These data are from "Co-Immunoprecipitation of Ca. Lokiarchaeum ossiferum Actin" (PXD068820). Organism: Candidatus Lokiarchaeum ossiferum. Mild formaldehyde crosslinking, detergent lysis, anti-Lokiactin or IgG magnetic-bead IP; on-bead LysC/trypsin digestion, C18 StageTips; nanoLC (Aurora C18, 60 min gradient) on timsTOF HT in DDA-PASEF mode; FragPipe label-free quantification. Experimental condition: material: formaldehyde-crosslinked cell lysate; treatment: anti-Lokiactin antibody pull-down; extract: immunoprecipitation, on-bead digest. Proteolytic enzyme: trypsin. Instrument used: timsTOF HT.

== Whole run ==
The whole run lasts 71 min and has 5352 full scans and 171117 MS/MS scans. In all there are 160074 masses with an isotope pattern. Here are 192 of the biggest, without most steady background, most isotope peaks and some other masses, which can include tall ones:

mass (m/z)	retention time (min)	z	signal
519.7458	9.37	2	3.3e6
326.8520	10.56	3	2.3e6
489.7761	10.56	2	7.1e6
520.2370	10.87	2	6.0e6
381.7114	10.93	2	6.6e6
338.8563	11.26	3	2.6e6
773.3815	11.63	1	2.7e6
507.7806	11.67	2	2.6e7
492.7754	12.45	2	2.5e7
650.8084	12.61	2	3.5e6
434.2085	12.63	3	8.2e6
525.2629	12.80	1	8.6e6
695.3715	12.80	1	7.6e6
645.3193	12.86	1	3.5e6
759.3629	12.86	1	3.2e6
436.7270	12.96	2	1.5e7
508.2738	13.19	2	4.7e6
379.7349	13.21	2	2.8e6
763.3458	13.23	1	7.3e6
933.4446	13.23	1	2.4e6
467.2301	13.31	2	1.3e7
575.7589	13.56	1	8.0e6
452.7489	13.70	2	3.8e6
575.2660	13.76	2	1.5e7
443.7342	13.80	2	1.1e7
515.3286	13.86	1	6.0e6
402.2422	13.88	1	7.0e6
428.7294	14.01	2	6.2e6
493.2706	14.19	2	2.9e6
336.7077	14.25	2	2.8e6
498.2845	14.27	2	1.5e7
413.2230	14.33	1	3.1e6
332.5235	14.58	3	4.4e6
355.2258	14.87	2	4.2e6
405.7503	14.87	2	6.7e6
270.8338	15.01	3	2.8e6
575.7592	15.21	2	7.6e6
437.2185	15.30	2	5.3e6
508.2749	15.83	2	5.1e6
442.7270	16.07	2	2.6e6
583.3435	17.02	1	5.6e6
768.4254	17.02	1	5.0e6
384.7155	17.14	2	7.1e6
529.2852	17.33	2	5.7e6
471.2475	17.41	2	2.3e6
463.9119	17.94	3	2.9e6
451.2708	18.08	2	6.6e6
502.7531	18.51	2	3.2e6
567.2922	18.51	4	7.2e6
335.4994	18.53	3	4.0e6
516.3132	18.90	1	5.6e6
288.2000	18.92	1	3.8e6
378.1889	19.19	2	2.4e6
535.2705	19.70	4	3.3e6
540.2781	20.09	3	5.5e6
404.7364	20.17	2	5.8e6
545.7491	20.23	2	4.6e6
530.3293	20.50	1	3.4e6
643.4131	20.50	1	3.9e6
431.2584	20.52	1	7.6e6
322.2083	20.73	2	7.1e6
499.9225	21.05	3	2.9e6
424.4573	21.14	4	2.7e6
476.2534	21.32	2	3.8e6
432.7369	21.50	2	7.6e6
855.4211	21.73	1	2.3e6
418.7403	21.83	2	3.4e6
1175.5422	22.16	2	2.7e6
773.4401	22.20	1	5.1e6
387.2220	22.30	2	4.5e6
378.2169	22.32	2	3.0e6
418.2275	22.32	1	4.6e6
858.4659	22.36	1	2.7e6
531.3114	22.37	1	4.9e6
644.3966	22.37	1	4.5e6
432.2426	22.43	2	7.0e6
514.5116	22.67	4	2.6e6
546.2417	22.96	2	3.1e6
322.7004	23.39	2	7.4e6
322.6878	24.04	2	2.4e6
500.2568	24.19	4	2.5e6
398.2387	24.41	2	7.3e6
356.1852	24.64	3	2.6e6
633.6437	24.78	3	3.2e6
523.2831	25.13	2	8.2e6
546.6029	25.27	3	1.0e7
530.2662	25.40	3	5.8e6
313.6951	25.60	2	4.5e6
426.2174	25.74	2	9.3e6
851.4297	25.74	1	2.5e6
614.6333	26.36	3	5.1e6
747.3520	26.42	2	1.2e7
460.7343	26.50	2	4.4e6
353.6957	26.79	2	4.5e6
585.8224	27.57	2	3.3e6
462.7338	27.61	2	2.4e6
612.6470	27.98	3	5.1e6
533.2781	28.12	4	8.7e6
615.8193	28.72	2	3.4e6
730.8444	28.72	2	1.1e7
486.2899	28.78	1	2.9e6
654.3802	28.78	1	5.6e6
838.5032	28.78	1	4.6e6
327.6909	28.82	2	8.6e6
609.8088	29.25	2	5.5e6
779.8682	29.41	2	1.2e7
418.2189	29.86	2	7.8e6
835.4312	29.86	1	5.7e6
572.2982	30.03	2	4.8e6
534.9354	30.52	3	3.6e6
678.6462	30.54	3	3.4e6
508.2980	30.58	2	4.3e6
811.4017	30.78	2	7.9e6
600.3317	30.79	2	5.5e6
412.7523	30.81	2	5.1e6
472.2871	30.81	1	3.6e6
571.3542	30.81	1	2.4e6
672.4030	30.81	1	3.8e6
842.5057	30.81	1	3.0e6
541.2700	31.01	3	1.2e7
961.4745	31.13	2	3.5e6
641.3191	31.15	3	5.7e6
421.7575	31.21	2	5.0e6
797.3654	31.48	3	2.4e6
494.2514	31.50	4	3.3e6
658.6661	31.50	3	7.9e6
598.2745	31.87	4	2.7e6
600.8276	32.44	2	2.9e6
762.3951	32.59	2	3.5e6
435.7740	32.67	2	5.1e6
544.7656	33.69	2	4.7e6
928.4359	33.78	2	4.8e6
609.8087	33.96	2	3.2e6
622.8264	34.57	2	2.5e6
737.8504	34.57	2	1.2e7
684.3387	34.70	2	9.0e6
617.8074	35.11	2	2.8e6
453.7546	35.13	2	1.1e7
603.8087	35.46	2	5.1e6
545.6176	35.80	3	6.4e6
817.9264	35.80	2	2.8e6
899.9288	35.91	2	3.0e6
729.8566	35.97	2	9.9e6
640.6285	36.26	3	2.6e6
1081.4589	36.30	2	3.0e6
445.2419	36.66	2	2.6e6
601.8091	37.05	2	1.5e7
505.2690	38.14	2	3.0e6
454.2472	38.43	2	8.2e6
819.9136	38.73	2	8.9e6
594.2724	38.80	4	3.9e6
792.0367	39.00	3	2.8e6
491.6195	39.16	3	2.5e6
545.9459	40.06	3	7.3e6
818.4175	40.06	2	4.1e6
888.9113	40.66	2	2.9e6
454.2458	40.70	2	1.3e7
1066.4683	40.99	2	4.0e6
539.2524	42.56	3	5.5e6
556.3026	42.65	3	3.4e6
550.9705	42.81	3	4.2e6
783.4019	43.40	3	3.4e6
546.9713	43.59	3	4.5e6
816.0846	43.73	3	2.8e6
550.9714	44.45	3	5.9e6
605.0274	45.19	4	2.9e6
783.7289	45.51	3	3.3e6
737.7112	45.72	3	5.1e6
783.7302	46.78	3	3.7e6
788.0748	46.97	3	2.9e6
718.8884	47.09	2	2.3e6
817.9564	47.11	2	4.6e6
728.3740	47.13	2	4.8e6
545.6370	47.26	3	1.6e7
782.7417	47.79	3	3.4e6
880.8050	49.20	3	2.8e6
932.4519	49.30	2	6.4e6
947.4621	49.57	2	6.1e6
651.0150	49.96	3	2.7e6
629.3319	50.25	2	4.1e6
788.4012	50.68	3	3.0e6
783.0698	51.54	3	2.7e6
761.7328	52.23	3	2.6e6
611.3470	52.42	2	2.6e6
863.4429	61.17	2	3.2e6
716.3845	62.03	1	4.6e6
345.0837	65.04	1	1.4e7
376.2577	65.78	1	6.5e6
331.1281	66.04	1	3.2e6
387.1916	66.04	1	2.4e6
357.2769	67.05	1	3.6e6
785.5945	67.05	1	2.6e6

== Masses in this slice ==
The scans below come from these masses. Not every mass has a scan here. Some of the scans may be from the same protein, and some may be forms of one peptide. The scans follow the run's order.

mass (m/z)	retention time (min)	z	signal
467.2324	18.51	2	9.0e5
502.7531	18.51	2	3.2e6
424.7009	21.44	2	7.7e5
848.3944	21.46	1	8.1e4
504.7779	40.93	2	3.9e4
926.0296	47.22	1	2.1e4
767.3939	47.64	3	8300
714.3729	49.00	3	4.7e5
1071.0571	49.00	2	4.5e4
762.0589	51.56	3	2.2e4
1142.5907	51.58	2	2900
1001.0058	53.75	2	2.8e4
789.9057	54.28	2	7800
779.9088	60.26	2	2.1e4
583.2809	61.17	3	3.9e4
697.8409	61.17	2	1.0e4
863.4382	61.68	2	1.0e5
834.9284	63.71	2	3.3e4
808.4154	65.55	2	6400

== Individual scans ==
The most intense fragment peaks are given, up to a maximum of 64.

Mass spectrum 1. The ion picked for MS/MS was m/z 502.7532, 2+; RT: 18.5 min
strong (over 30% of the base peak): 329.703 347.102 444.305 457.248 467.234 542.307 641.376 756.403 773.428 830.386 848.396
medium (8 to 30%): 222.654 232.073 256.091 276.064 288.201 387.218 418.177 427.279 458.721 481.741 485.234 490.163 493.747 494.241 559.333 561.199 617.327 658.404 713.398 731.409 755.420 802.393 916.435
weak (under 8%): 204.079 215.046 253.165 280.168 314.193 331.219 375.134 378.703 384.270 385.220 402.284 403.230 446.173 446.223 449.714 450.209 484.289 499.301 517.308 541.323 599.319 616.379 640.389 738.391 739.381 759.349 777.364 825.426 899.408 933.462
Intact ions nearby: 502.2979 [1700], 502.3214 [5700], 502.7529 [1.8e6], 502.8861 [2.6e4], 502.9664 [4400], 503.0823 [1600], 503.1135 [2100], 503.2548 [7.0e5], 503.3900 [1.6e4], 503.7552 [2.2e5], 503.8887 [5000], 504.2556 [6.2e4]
Possible identities: {"AC[+57.0215]DVDLRR": 0.99}
Source protein: Actin, cytoplasmic 2 (NEF87_003313, A0ABY6HUK8)
Marked peaks: 331.219 (y2), 444.305 (y3), 559.333 (y4), 280.168 (y4(2+)), 658.404 (y5), 329.703 (y5(2+)), 773.428 (y6), 387.218 (y6(2+)), 933.462 (y7), 467.234 (y7(2+)), 232.073 (b2), 347.102 (b3), 446.173 (b4), 561.199 (b5), 830.386 (b7), 314.193 (y2-17), 427.279 (y3-17), 541.323 (y4-18), 542.307 (y4-17), 640.389 (y5-18), 641.376 (y5-17), 755.420 (y6-18), 756.403 (y6-17), 378.703 (y6-17(2+)), 916.435 (y7-17), 458.721 (y7-17(2+)), 204.079 (a2), 418.177 (a4), 802.393 (a7), 493.747 (p-18(2+)), 494.241 (p-17(2+)), 276.064 (internal C[+57.0215]D), 375.134 (internal C[+57.0215]DV), 385.220 (internal DLR), 484.289 (internal VDLR), 490.163 (internal C[+57.0215]DVD)

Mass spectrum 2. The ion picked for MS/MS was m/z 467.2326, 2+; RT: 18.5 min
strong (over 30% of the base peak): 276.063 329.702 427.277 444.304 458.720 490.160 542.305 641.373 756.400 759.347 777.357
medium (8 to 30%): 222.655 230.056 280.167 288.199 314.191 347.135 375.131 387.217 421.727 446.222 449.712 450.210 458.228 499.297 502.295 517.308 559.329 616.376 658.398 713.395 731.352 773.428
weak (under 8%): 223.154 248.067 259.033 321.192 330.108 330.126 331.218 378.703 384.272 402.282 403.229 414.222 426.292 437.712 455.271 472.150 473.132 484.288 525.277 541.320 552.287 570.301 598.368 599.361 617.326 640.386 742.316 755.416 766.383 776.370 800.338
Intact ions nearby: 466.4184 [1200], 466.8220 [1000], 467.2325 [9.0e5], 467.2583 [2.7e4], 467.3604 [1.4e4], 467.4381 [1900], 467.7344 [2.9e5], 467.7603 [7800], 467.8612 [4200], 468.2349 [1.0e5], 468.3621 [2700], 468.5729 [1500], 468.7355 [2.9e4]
Relative to scan 1, the neutral mass is about 71.04 Da lighter. The two peak together, so the shorter may have broken off the longer in the ion source. Recurring here: that scan's y2, y3, y4, y4(2+), y5, y5(2+), y6 and y6(2+). Moved by the same mass: that scan's b3 to 276.063 (b2 here), b4 to 375.131 (b3 here), b5 to 490.160 (b4 here), b7 to 759.347 (b6 here).
Possible identities: {"C[+57.0215]DVDLRR": 0.99}
Source protein: Actin, cytoplasmic 2 (NEF87_003313, A0ABY6HUK8)
Marked peaks: 331.218 (y2), 444.304 (y3), 559.329 (y4), 280.167 (y4(2+)), 658.398 (y5), 329.702 (y5(2+)), 773.428 (y6), 387.217 (y6(2+)), 276.063 (b2), 375.131 (b3), 490.160 (b4), 759.347 (b6), 314.191 (y2-17), 426.292 (y3-18), 427.277 (y3-17), 541.320 (y4-18), 542.305 (y4-17), 640.386 (y5-18), 641.373 (y5-17), 321.192 (y5-17(2+)), 755.416 (y6-18), 756.400 (y6-17), 378.703 (y6-17(2+)), 472.150 (b4-18), 742.316 (b6-17), 248.067 (a2), 347.135 (a3), 731.352 (a6), 458.228 (p-18(2+)), 458.720 (p-17(2+)), 330.126 (internal DVD), 484.288 (internal VDLR)

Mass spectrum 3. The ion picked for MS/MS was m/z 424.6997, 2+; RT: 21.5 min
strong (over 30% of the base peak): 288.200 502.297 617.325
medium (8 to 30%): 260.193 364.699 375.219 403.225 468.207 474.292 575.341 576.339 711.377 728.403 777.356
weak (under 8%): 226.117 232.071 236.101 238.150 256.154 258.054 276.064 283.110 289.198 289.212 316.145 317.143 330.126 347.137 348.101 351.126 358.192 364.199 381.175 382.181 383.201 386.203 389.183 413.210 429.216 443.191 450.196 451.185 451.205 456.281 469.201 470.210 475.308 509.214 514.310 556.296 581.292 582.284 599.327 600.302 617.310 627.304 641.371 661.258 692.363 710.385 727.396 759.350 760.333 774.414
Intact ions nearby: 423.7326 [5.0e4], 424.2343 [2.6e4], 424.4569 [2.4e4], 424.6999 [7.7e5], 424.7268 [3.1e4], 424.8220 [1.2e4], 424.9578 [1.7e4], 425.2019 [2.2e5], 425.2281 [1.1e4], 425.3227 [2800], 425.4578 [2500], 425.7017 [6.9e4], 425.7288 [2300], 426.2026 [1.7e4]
Relative to scan 1, this peptide measures about 156.11 Da lighter. Shared peaks include that scan's b2. Moved by the same mass: scan 1's y3 to 288.200 (y2 here), y4 to 403.225 (y3 here), y5 to 502.297 (y4 here), y6 to 617.325 (y5 here), y7 to 777.356 (y6 here).
Possible identities: {"AC[+57.0215]DVDLR": 0.99}
Source protein: Actin, cytoplasmic 2 (NEF87_003313, A0ABY6HUK8)
Marked peaks: 288.200 (y2), 403.225 (y3), 502.297 (y4), 617.325 (y5), 777.356 (y6), 389.183 (y6(2+)), 232.071 (b2), 386.203 (y3-17), 599.327 (y5-18), 600.302 (y5-17), 759.350 (y6-18), 760.333 (y6-17), 276.064 (internal C[+57.0215]D), 330.126 (internal DVD)

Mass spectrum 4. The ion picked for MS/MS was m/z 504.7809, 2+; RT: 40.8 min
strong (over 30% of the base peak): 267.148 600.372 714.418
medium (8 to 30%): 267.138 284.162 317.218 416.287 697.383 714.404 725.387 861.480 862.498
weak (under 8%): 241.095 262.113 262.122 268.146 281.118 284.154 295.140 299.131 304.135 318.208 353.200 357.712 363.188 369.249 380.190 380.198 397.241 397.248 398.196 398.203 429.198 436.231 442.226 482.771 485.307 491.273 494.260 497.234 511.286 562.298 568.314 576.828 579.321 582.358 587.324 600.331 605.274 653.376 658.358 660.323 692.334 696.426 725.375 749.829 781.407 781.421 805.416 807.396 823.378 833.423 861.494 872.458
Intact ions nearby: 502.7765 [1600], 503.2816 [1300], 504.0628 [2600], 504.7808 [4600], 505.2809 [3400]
Possible identities: {"FFNPSVIGK": 0.99}
Source protein: Actin, cytoplasmic 2 (NEF87_003313, A0ABY6HUK8)
Marked peaks: 317.218 (y3), 416.287 (y4), 600.372 (y6), 714.418 (y7), 357.712 (y7(2+)), 861.480 (y8), 295.140 (b2), 692.334 (b6), 805.416 (b7), 485.307 (y5-18), 582.358 (y6-18), 697.383 (y7-17), 267.148 (a2), 284.162 (internal PSV), 398.203 (internal NPSV)

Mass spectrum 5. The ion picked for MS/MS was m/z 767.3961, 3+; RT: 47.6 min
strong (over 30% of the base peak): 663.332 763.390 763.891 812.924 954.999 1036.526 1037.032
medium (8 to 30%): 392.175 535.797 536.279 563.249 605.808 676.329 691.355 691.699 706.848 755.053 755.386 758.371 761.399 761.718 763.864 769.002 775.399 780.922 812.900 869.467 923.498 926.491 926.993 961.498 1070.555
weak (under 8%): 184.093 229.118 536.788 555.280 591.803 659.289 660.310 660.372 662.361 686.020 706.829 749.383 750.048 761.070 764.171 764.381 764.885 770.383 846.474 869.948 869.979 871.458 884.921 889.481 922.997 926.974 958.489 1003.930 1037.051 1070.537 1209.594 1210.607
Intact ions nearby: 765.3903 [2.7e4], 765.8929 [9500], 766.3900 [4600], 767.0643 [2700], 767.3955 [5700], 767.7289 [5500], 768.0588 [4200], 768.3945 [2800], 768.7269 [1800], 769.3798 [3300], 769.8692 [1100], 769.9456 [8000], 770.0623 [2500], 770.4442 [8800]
Possible identities: {"DLYGNIVLSGGSTM[+15.9949]YPGLK[+14.0157]ER": 0.15, "DLYGNIVLSGGSTMYP[+15.9949]GLK[+14.0157]ER": 0.10, "DLYGNIVLSGGSTM[+15.9949]YPGLKE[+14.0157]R": 0.10, "something unlisted": 0.65}
The fragments leave the site open.
Source protein: Actin, cytoplasmic 2 (NEF87_003313, A0ABY6HUK8), if the peptide is right
Marked peaks under the best match: 663.332 (y12(2+)), 706.848 (y13(2+)), 763.390 (y14(2+)), 812.924 (y15(2+)), 869.467 (y16(2+)), 926.491 (y17(2+)), 954.999 (y18(2+)), 1036.526 (y19(2+)), 691.355 (y19(3+)), 229.118 (b2), 392.175 (b3), 563.249 (b5), 676.329 (b6), 775.399 (b7), 780.922 (y15-64(2+)), 922.997 (y18-64(2+)), 758.371 (b7-17), 871.458 (b8-17), 958.489 (b9-17), 761.399 (p-18(3+)), 761.718 (p-17(3+)), 763.891 (y14(2+)+i), 923.498 (y18-64(2+)+i), 926.993 (y17(2+)+i), 1037.032 (y19(2+)+i)

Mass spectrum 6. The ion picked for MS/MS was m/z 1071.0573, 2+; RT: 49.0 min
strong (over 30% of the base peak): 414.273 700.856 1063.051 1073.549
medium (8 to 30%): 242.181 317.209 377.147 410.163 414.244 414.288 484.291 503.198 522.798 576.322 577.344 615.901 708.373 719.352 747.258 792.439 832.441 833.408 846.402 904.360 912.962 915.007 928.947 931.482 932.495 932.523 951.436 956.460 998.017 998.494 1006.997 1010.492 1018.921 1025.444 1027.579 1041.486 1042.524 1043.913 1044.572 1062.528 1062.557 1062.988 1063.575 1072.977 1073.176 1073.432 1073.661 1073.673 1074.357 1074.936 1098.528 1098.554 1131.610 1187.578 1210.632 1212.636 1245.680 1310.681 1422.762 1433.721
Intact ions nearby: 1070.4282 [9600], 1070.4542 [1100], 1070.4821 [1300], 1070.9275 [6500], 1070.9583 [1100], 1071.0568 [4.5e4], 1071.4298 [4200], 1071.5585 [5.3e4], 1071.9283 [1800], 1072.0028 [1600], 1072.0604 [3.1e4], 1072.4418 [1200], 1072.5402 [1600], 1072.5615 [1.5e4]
Possible identities: {"RDLYGNIVLSGGSTMYPGLK": 0.99}
Source protein: Actin, cytoplasmic 2 (NEF87_003313, A0ABY6HUK8)
Marked peaks: 414.273 (y4), 577.344 (y5), 708.373 (y6), 1010.492 (y10), 1210.632 (y12), 1422.762 (y14), 719.352 (b6), 832.441 (b7), 931.482 (b8), 1044.572 (b9), 1131.610 (b10), 1245.680 (b12), 1433.721 (b14), 912.962 (b17(2+)), 998.017 (b19(2+)), 1062.557 (p-17(2+))

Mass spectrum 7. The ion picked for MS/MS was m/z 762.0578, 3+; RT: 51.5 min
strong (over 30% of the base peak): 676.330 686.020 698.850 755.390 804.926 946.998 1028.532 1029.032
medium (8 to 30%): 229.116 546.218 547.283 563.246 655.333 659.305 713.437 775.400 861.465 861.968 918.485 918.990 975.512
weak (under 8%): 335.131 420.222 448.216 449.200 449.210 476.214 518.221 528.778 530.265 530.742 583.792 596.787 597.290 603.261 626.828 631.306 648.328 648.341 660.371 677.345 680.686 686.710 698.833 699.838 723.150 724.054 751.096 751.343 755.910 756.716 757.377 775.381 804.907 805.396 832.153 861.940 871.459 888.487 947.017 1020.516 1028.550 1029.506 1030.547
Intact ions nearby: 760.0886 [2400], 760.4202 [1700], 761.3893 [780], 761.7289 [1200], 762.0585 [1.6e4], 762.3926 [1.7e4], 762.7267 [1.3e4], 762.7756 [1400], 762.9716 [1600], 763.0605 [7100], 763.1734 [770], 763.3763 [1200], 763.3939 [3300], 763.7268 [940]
Possible identities: {"DLYGNIVLSGGSTMYPGLK[+14.0157]ER": 0.50, "DLYGNIVLSGGSTMYPGLKE[+14.0157]R": 0.30, "something unlisted": 0.20}
The fragments leave the site open.
Source protein: Actin, cytoplasmic 2 (NEF87_003313, A0ABY6HUK8), if the peptide is right
Marked peaks under the best match: 713.437 (y6), 626.828 (y11(2+)), 655.333 (y12(2+)), 698.850 (y13(2+)), 755.390 (y14(2+)), 804.926 (y15(2+)), 861.465 (y16(2+)), 918.485 (y17(2+)), 946.998 (y18(2+)), 1028.532 (y19(2+)), 686.020 (y19(3+)), 229.116 (b2), 449.200 (b4), 563.246 (b5), 676.330 (b6), 775.400 (b7), 888.487 (b8), 975.512 (b9), 546.218 (b5-17), 659.305 (b6-17), 871.459 (b8-17), 448.216 (internal LYGN), 918.990 (y17(2+)+i), 1029.032 (y19(2+)+i)

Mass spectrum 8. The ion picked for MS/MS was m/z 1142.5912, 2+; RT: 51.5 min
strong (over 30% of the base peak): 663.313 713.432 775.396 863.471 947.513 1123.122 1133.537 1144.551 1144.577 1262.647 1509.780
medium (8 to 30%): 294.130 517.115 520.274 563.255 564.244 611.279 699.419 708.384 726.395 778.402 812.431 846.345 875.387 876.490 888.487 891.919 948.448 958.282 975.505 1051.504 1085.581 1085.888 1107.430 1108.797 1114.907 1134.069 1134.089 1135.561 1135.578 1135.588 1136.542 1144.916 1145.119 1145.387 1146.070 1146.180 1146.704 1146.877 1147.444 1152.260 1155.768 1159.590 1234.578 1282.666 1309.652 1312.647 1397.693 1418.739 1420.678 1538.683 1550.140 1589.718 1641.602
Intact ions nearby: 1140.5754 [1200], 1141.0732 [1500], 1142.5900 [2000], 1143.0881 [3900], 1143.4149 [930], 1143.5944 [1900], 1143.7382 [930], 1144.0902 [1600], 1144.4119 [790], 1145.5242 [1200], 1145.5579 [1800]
Possible identities: {"DLYGNIVLSGGSTMYPGLK[+14.0157]ER": 0.20, "DLYGNIVLSGGSTMYPGLKE[+14.0157]R": 0.15, "something unlisted": 0.65}
The fragments leave the site open.
Source protein: Actin, cytoplasmic 2 (NEF87_003313, A0ABY6HUK8), if the peptide is right
Marked peaks under the best match: 713.432 (y6), 876.490 (y7), 1309.652 (y12), 1509.780 (y14), 563.255 (b5), 775.396 (b7), 888.487 (b8), 975.505 (b9), 947.513 (a9), 1134.069 (p-17(2+))

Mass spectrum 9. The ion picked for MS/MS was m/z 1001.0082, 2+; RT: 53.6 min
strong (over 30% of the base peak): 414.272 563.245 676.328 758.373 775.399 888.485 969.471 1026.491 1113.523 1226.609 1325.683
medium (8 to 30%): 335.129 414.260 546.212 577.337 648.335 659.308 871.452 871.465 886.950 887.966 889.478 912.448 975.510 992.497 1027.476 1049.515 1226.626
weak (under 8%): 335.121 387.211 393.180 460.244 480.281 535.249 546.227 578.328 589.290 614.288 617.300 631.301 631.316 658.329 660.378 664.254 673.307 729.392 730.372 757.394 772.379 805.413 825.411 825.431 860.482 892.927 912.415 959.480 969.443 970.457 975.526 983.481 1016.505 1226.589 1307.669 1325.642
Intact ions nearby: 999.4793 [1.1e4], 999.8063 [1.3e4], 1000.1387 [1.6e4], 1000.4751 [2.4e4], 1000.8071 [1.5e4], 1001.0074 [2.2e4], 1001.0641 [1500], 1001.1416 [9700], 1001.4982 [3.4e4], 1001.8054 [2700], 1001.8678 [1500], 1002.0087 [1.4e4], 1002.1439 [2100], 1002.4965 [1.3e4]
Possible identities: {"DLYGNIVLSGGSTM[+15.9949]YPGLK": 0.99}
Source protein: Actin, cytoplasmic 2 (NEF87_003313, A0ABY6HUK8)
Marked peaks: 414.272 (y4), 577.337 (y5), 825.411 (y7), 912.448 (y8), 969.471 (y9), 1026.491 (y10), 1113.523 (y11), 1226.609 (y12), 1325.683 (y13), 805.413 (y16(2+)), 886.950 (y17(2+)), 563.245 (b5), 676.328 (b6), 775.399 (b7), 888.485 (b8), 975.510 (b9), 1307.669 (y13-18), 546.212 (b5-17), 658.329 (b6-18), 659.308 (b6-17), 757.394 (b7-18), 758.373 (b7-17), 871.452 (b8-17), 535.249 (a5), 648.335 (a6), 860.482 (a8), 992.497 (p-17(2+))

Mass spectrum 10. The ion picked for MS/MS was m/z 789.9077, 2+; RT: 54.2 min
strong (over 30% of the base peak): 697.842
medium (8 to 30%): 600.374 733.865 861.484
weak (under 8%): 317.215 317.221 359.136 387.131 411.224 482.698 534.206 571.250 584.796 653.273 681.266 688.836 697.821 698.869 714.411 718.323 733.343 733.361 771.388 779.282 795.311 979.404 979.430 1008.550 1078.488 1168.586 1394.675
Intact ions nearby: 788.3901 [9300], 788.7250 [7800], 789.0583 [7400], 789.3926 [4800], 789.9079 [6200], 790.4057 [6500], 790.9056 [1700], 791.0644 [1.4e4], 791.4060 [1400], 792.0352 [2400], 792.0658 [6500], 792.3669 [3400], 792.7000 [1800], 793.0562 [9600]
Compared with scan 4, this peptide measures about 570.25 Da heavier. Shared peaks include scan 4's y3, y6, y7 and y8.
Possible identities: {"LAPEC[+57.0215]FFNPSVIGK": 0.99}
Source protein: Actin, cytoplasmic 2 (NEF87_003313, A0ABY6HUK8)
Marked peaks: 317.215 (y3), 600.374 (y6), 714.411 (y7), 861.484 (y8), 1008.550 (y9), 1168.586 (y10), 584.796 (y10(2+)), 1394.675 (y12), 697.842 (y12(2+)), 733.361 (y13(2+)), 411.224 (b4), 571.250 (b5), 718.323 (b6), 979.430 (b8), 688.836 (y12-18(2+)), 387.131 (internal PEC[+57.0215]), 534.206 (internal PEC[+57.0215]F), 681.266 (internal PEC[+57.0215]FF), 795.311 (internal PEC[+57.0215]FFN), 733.865 (y13(2+)+i)

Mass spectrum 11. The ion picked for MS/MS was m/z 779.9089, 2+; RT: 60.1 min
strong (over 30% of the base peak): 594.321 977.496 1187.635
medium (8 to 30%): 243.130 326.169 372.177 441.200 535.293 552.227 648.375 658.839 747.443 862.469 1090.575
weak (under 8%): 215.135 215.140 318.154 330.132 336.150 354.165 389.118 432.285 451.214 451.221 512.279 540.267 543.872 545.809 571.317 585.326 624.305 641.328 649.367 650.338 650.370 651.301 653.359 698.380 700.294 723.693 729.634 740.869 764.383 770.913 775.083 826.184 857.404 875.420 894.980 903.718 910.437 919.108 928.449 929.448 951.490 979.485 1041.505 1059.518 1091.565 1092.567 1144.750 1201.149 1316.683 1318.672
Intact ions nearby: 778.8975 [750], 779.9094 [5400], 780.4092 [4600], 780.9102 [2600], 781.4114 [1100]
Possible identities: {"ELEPLDDVICTAIK": 0.99}
Source protein: Actin, cytoplasmic 2 (NEF87_003313, A0ABY6HUK8)
Marked peaks: 432.285 (y4), 535.293 (y5), 648.375 (y6), 747.443 (y7), 862.469 (y8), 977.496 (y9), 1090.575 (y10), 1187.635 (y11), 594.321 (y11(2+)), 1316.683 (y12), 658.839 (y12(2+)), 243.130 (b2), 372.177 (b3), 650.338 (y12-17(2+)), 354.165 (b3-18), 451.221 (b4-18), 215.140 (a2), 326.169 (internal PLD), 330.132 (internal DDV), 441.200 (internal PLDD), 540.267 (internal PLDDV)

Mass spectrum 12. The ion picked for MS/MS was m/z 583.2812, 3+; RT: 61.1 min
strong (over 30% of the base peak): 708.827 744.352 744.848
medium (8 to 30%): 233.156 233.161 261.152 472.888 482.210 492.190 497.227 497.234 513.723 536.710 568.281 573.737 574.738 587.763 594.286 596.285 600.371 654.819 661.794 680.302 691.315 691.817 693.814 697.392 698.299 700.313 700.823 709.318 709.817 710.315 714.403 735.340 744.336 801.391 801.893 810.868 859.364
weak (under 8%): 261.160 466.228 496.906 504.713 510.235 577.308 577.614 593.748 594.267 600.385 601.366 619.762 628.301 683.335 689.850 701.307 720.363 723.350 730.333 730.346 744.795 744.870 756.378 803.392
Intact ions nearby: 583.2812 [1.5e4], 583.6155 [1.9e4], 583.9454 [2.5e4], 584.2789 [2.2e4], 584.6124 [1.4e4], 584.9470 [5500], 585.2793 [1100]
Possible identities: {"FLAPEC[+57.0215]FFNPSVIGK with a sodium ion in place of a proton (+21.982 Da) (unlocalised)": 0.40, "something unlisted": 0.60}
Source protein: Actin, cytoplasmic 2 (NEF87_003313, A0ABY6HUK8), if the peptide is right
Marked peaks: 600.371 (y6), 708.827 (y12(2+)), 472.888 (y12(3+)), 744.352 (y13(2+)), 261.160 (b2), 697.392 (y7-17), 700.313 (y12-17(2+)), 735.340 (y13-18(2+)), 233.161 (a2), 577.614 (p-17(3+))

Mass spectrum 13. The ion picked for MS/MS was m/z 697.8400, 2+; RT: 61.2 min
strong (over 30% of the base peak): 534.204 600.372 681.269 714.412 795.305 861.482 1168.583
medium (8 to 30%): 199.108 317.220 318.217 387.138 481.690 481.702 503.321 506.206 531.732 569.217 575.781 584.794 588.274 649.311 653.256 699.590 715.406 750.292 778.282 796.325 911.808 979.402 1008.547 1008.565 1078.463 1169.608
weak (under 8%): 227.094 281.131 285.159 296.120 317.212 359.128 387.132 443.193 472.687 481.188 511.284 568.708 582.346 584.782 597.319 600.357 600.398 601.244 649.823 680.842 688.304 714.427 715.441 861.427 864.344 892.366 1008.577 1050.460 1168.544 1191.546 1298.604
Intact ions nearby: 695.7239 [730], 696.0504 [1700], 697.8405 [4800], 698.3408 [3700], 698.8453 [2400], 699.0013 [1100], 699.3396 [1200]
Compared with scan 10, this peptide measures about 184.14 Da lighter. Recurring here: that scan's y3, y6, y7, y8, y9, y10 and y10(2+). Shifted by that mass: that scan's b8 to 795.305 (b6 here).
Possible identities: {"PEC[+57.0215]FFNPSVIGK": 0.99}
Source protein: Actin, cytoplasmic 2 (NEF87_003313, A0ABY6HUK8)
Marked peaks: 317.220 (y3), 503.321 (y5), 600.372 (y6), 714.412 (y7), 861.482 (y8), 1008.547 (y9), 1168.583 (y10), 584.794 (y10(2+)), 649.311 (y11(2+)), 387.132 (b3), 534.204 (b4), 681.269 (b5), 795.305 (b6), 892.366 (b7), 979.402 (b8), 1078.463 (b9), 1191.546 (b10), 575.781 (y10-18(2+)), 778.282 (b6-17), 199.108 (a2), 506.206 (a4), 569.217 (internal C[+57.0215]FFN)

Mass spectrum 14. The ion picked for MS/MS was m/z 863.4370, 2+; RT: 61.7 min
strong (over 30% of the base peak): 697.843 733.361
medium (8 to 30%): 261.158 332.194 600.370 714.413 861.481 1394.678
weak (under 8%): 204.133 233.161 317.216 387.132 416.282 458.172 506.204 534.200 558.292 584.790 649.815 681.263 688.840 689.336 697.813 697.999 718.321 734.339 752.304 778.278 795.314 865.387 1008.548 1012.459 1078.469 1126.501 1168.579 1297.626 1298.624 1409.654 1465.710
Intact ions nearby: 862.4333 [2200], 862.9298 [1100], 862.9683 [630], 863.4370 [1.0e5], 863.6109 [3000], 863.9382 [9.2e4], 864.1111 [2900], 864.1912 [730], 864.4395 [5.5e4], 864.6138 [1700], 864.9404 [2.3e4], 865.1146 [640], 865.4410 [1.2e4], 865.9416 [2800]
Against scan 10, the neutral mass is about 147.06 Da heavier. Shared peaks include that scan's y7, y8, y9, y10, y10(2+), y12, y12(2+) and y13(2+). Moved by the same mass: that scan's b4 to 558.292 (b5 here), b5 to 718.321 (b6 here), b6 to 865.387 (b7 here), b8 to 1126.501 (b9 here).
Possible identities: {"FLAPEC[+57.0215]FFNPSVIGK": 0.99}
Source protein: Actin, cytoplasmic 2 (NEF87_003313, A0ABY6HUK8)
Marked peaks: 204.133 (y2), 317.216 (y3), 416.282 (y4), 600.370 (y6), 714.413 (y7), 861.481 (y8), 1008.548 (y9), 1168.579 (y10), 584.790 (y10(2+)), 1297.626 (y11), 1394.678 (y12), 697.843 (y12(2+)), 1465.710 (y13), 733.361 (y13(2+)), 261.158 (b2), 332.194 (b3), 558.292 (b5), 718.321 (b6), 865.387 (b7), 1012.459 (b8), 1126.501 (b9), 1409.654 (b12), 688.840 (y12-18(2+)), 689.336 (y12-17(2+)), 233.161 (a2), 387.132 (internal PEC[+57.0215]), 458.172 (internal APEC[+57.0215]), 534.200 (internal PEC[+57.0215]F), 795.314 (internal PEC[+57.0215]FFN), 1298.624 (y11+i)

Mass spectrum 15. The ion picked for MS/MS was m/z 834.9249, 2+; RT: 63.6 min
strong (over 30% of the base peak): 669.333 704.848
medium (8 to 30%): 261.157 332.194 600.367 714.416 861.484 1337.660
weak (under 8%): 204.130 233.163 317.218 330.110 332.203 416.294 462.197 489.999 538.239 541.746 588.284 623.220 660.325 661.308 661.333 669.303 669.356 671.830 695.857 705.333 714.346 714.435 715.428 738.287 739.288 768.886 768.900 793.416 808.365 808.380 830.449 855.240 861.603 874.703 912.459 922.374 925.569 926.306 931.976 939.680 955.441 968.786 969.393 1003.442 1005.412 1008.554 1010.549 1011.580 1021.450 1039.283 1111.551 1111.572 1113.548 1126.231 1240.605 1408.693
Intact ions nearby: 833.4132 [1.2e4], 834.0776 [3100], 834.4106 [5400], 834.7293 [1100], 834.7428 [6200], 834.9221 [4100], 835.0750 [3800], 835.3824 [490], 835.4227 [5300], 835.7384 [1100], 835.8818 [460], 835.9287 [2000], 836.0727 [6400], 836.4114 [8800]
Against scan 14, this peptide measures about 57.02 Da lighter. Recurring here: scan 14's b2, b3, y3, y6, y7, y8 and y9. Moved by the same mass: that scan's b6 to 661.308, b7 to 808.365, b8 to 955.441, y10 to 1111.551, y11 to 1240.605.
Possible identities: {"FLAPECFFNPSVIGK": 0.99}
Source protein: Actin, cytoplasmic 2 (NEF87_003313, A0ABY6HUK8)
Marked peaks: 317.218 (y3), 600.367 (y6), 714.416 (y7), 861.484 (y8), 1008.554 (y9), 1111.551 (y10), 1240.605 (y11), 1337.660 (y12), 669.333 (y12(2+)), 1408.693 (y13), 704.848 (y13(2+)), 261.157 (b2), 332.194 (b3), 661.308 (b6), 808.365 (b7), 955.441 (b8), 660.325 (y12-18(2+)), 233.163 (a2), 330.110 (internal PEC), 738.287 (internal PECFFN)

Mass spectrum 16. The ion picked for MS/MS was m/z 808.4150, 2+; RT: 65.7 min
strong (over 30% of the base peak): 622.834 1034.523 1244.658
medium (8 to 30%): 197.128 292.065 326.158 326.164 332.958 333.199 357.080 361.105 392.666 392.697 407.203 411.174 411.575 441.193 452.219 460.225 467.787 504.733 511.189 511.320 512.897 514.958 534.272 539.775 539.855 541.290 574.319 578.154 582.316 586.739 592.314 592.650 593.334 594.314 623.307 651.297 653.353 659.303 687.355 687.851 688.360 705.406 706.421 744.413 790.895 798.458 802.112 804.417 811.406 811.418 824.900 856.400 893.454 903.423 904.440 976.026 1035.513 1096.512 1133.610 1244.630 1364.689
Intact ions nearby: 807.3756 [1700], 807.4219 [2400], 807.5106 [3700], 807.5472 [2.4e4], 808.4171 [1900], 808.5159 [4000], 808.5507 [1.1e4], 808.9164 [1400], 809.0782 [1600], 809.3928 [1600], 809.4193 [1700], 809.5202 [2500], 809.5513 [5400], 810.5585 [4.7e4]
Against scan 11, the neutral mass is about 57.01 Da heavier. Moved by the same mass, divided by the ion's charge: scan 11's y5 to 592.314, y9 to 1034.523, y11 to 1244.658, y11(2+) to 622.834, y12(2+) to 687.355.
Possible identities: {"ELEPLDDVIC[+57.0215]TAIK": 0.90}
Source protein: Actin, cytoplasmic 2 (NEF87_003313, A0ABY6HUK8)
Marked peaks: 592.314 (y5), 705.406 (y6), 1034.523 (y9), 1244.658 (y11), 622.834 (y11(2+)), 687.355 (y12(2+)), 582.316 (b5), 653.353 (internal PLDDVI), 687.851 (y12(2+)+i)

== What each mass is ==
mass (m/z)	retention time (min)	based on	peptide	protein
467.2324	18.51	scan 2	C[+57.0215]DVDLRR	Actin, cytoplasmic 2 (A0ABY6HUK8)
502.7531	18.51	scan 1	AC[+57.0215]DVDLRR	Actin, cytoplasmic 2 (A0ABY6HUK8)
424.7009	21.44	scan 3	AC[+57.0215]DVDLR	Actin, cytoplasmic 2 (A0ABY6HUK8)
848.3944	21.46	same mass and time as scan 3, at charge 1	AC[+57.0215]DVDLR	Actin, cytoplasmic 2 (A0ABY6HUK8)
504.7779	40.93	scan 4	FFNPSVIGK	Actin, cytoplasmic 2 (A0ABY6HUK8)
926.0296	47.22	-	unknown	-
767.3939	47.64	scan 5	DLYGNIVLSGGSTM[+15.9949]YPGLK[+14.0157]ER (only a guess)	Actin, cytoplasmic 2 (A0ABY6HUK8), if the peptide is right
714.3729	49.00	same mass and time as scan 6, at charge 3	RDLYGNIVLSGGSTMYPGLK	Actin, cytoplasmic 2 (A0ABY6HUK8)
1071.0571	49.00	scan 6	RDLYGNIVLSGGSTMYPGLK	Actin, cytoplasmic 2 (A0ABY6HUK8)
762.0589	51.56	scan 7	DLYGNIVLSGGSTMYPGLK[+14.0157]ER (uncertain)	Actin, cytoplasmic 2 (A0ABY6HUK8), if the peptide is right
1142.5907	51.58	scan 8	DLYGNIVLSGGSTMYPGLK[+14.0157]ER (only a guess)	Actin, cytoplasmic 2 (A0ABY6HUK8), if the peptide is right
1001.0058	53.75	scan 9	DLYGNIVLSGGSTM[+15.9949]YPGLK	Actin, cytoplasmic 2 (A0ABY6HUK8)
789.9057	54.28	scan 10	LAPEC[+57.0215]FFNPSVIGK	Actin, cytoplasmic 2 (A0ABY6HUK8)
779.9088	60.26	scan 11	ELEPLDDVICTAIK	Actin, cytoplasmic 2 (A0ABY6HUK8)
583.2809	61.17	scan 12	FLAPEC[+57.0215]FFNPSVIGK with a sodium ion in place of a proton (+21.982 Da) (unlocalised) (only a guess)	Actin, cytoplasmic 2 (A0ABY6HUK8), if the peptide is right
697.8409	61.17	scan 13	PEC[+57.0215]FFNPSVIGK	Actin, cytoplasmic 2 (A0ABY6HUK8)
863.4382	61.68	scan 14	FLAPEC[+57.0215]FFNPSVIGK	Actin, cytoplasmic 2 (A0ABY6HUK8)
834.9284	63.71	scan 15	FLAPECFFNPSVIGK	Actin, cytoplasmic 2 (A0ABY6HUK8)
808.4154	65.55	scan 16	ELEPLDDVIC[+57.0215]TAIK	Actin, cytoplasmic 2 (A0ABY6HUK8)

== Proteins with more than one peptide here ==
- Scans 1, 2, 3, 4, 6, 9, 10, 11, 13, 14, 15 and 16: 10 peptides of Actin, cytoplasmic 2 (NEF87_003313, A0ABY6HUK8). These scans cover residues 258-313 of its 377 residues. Scans 5, 7, 8 and 12 may belong here too.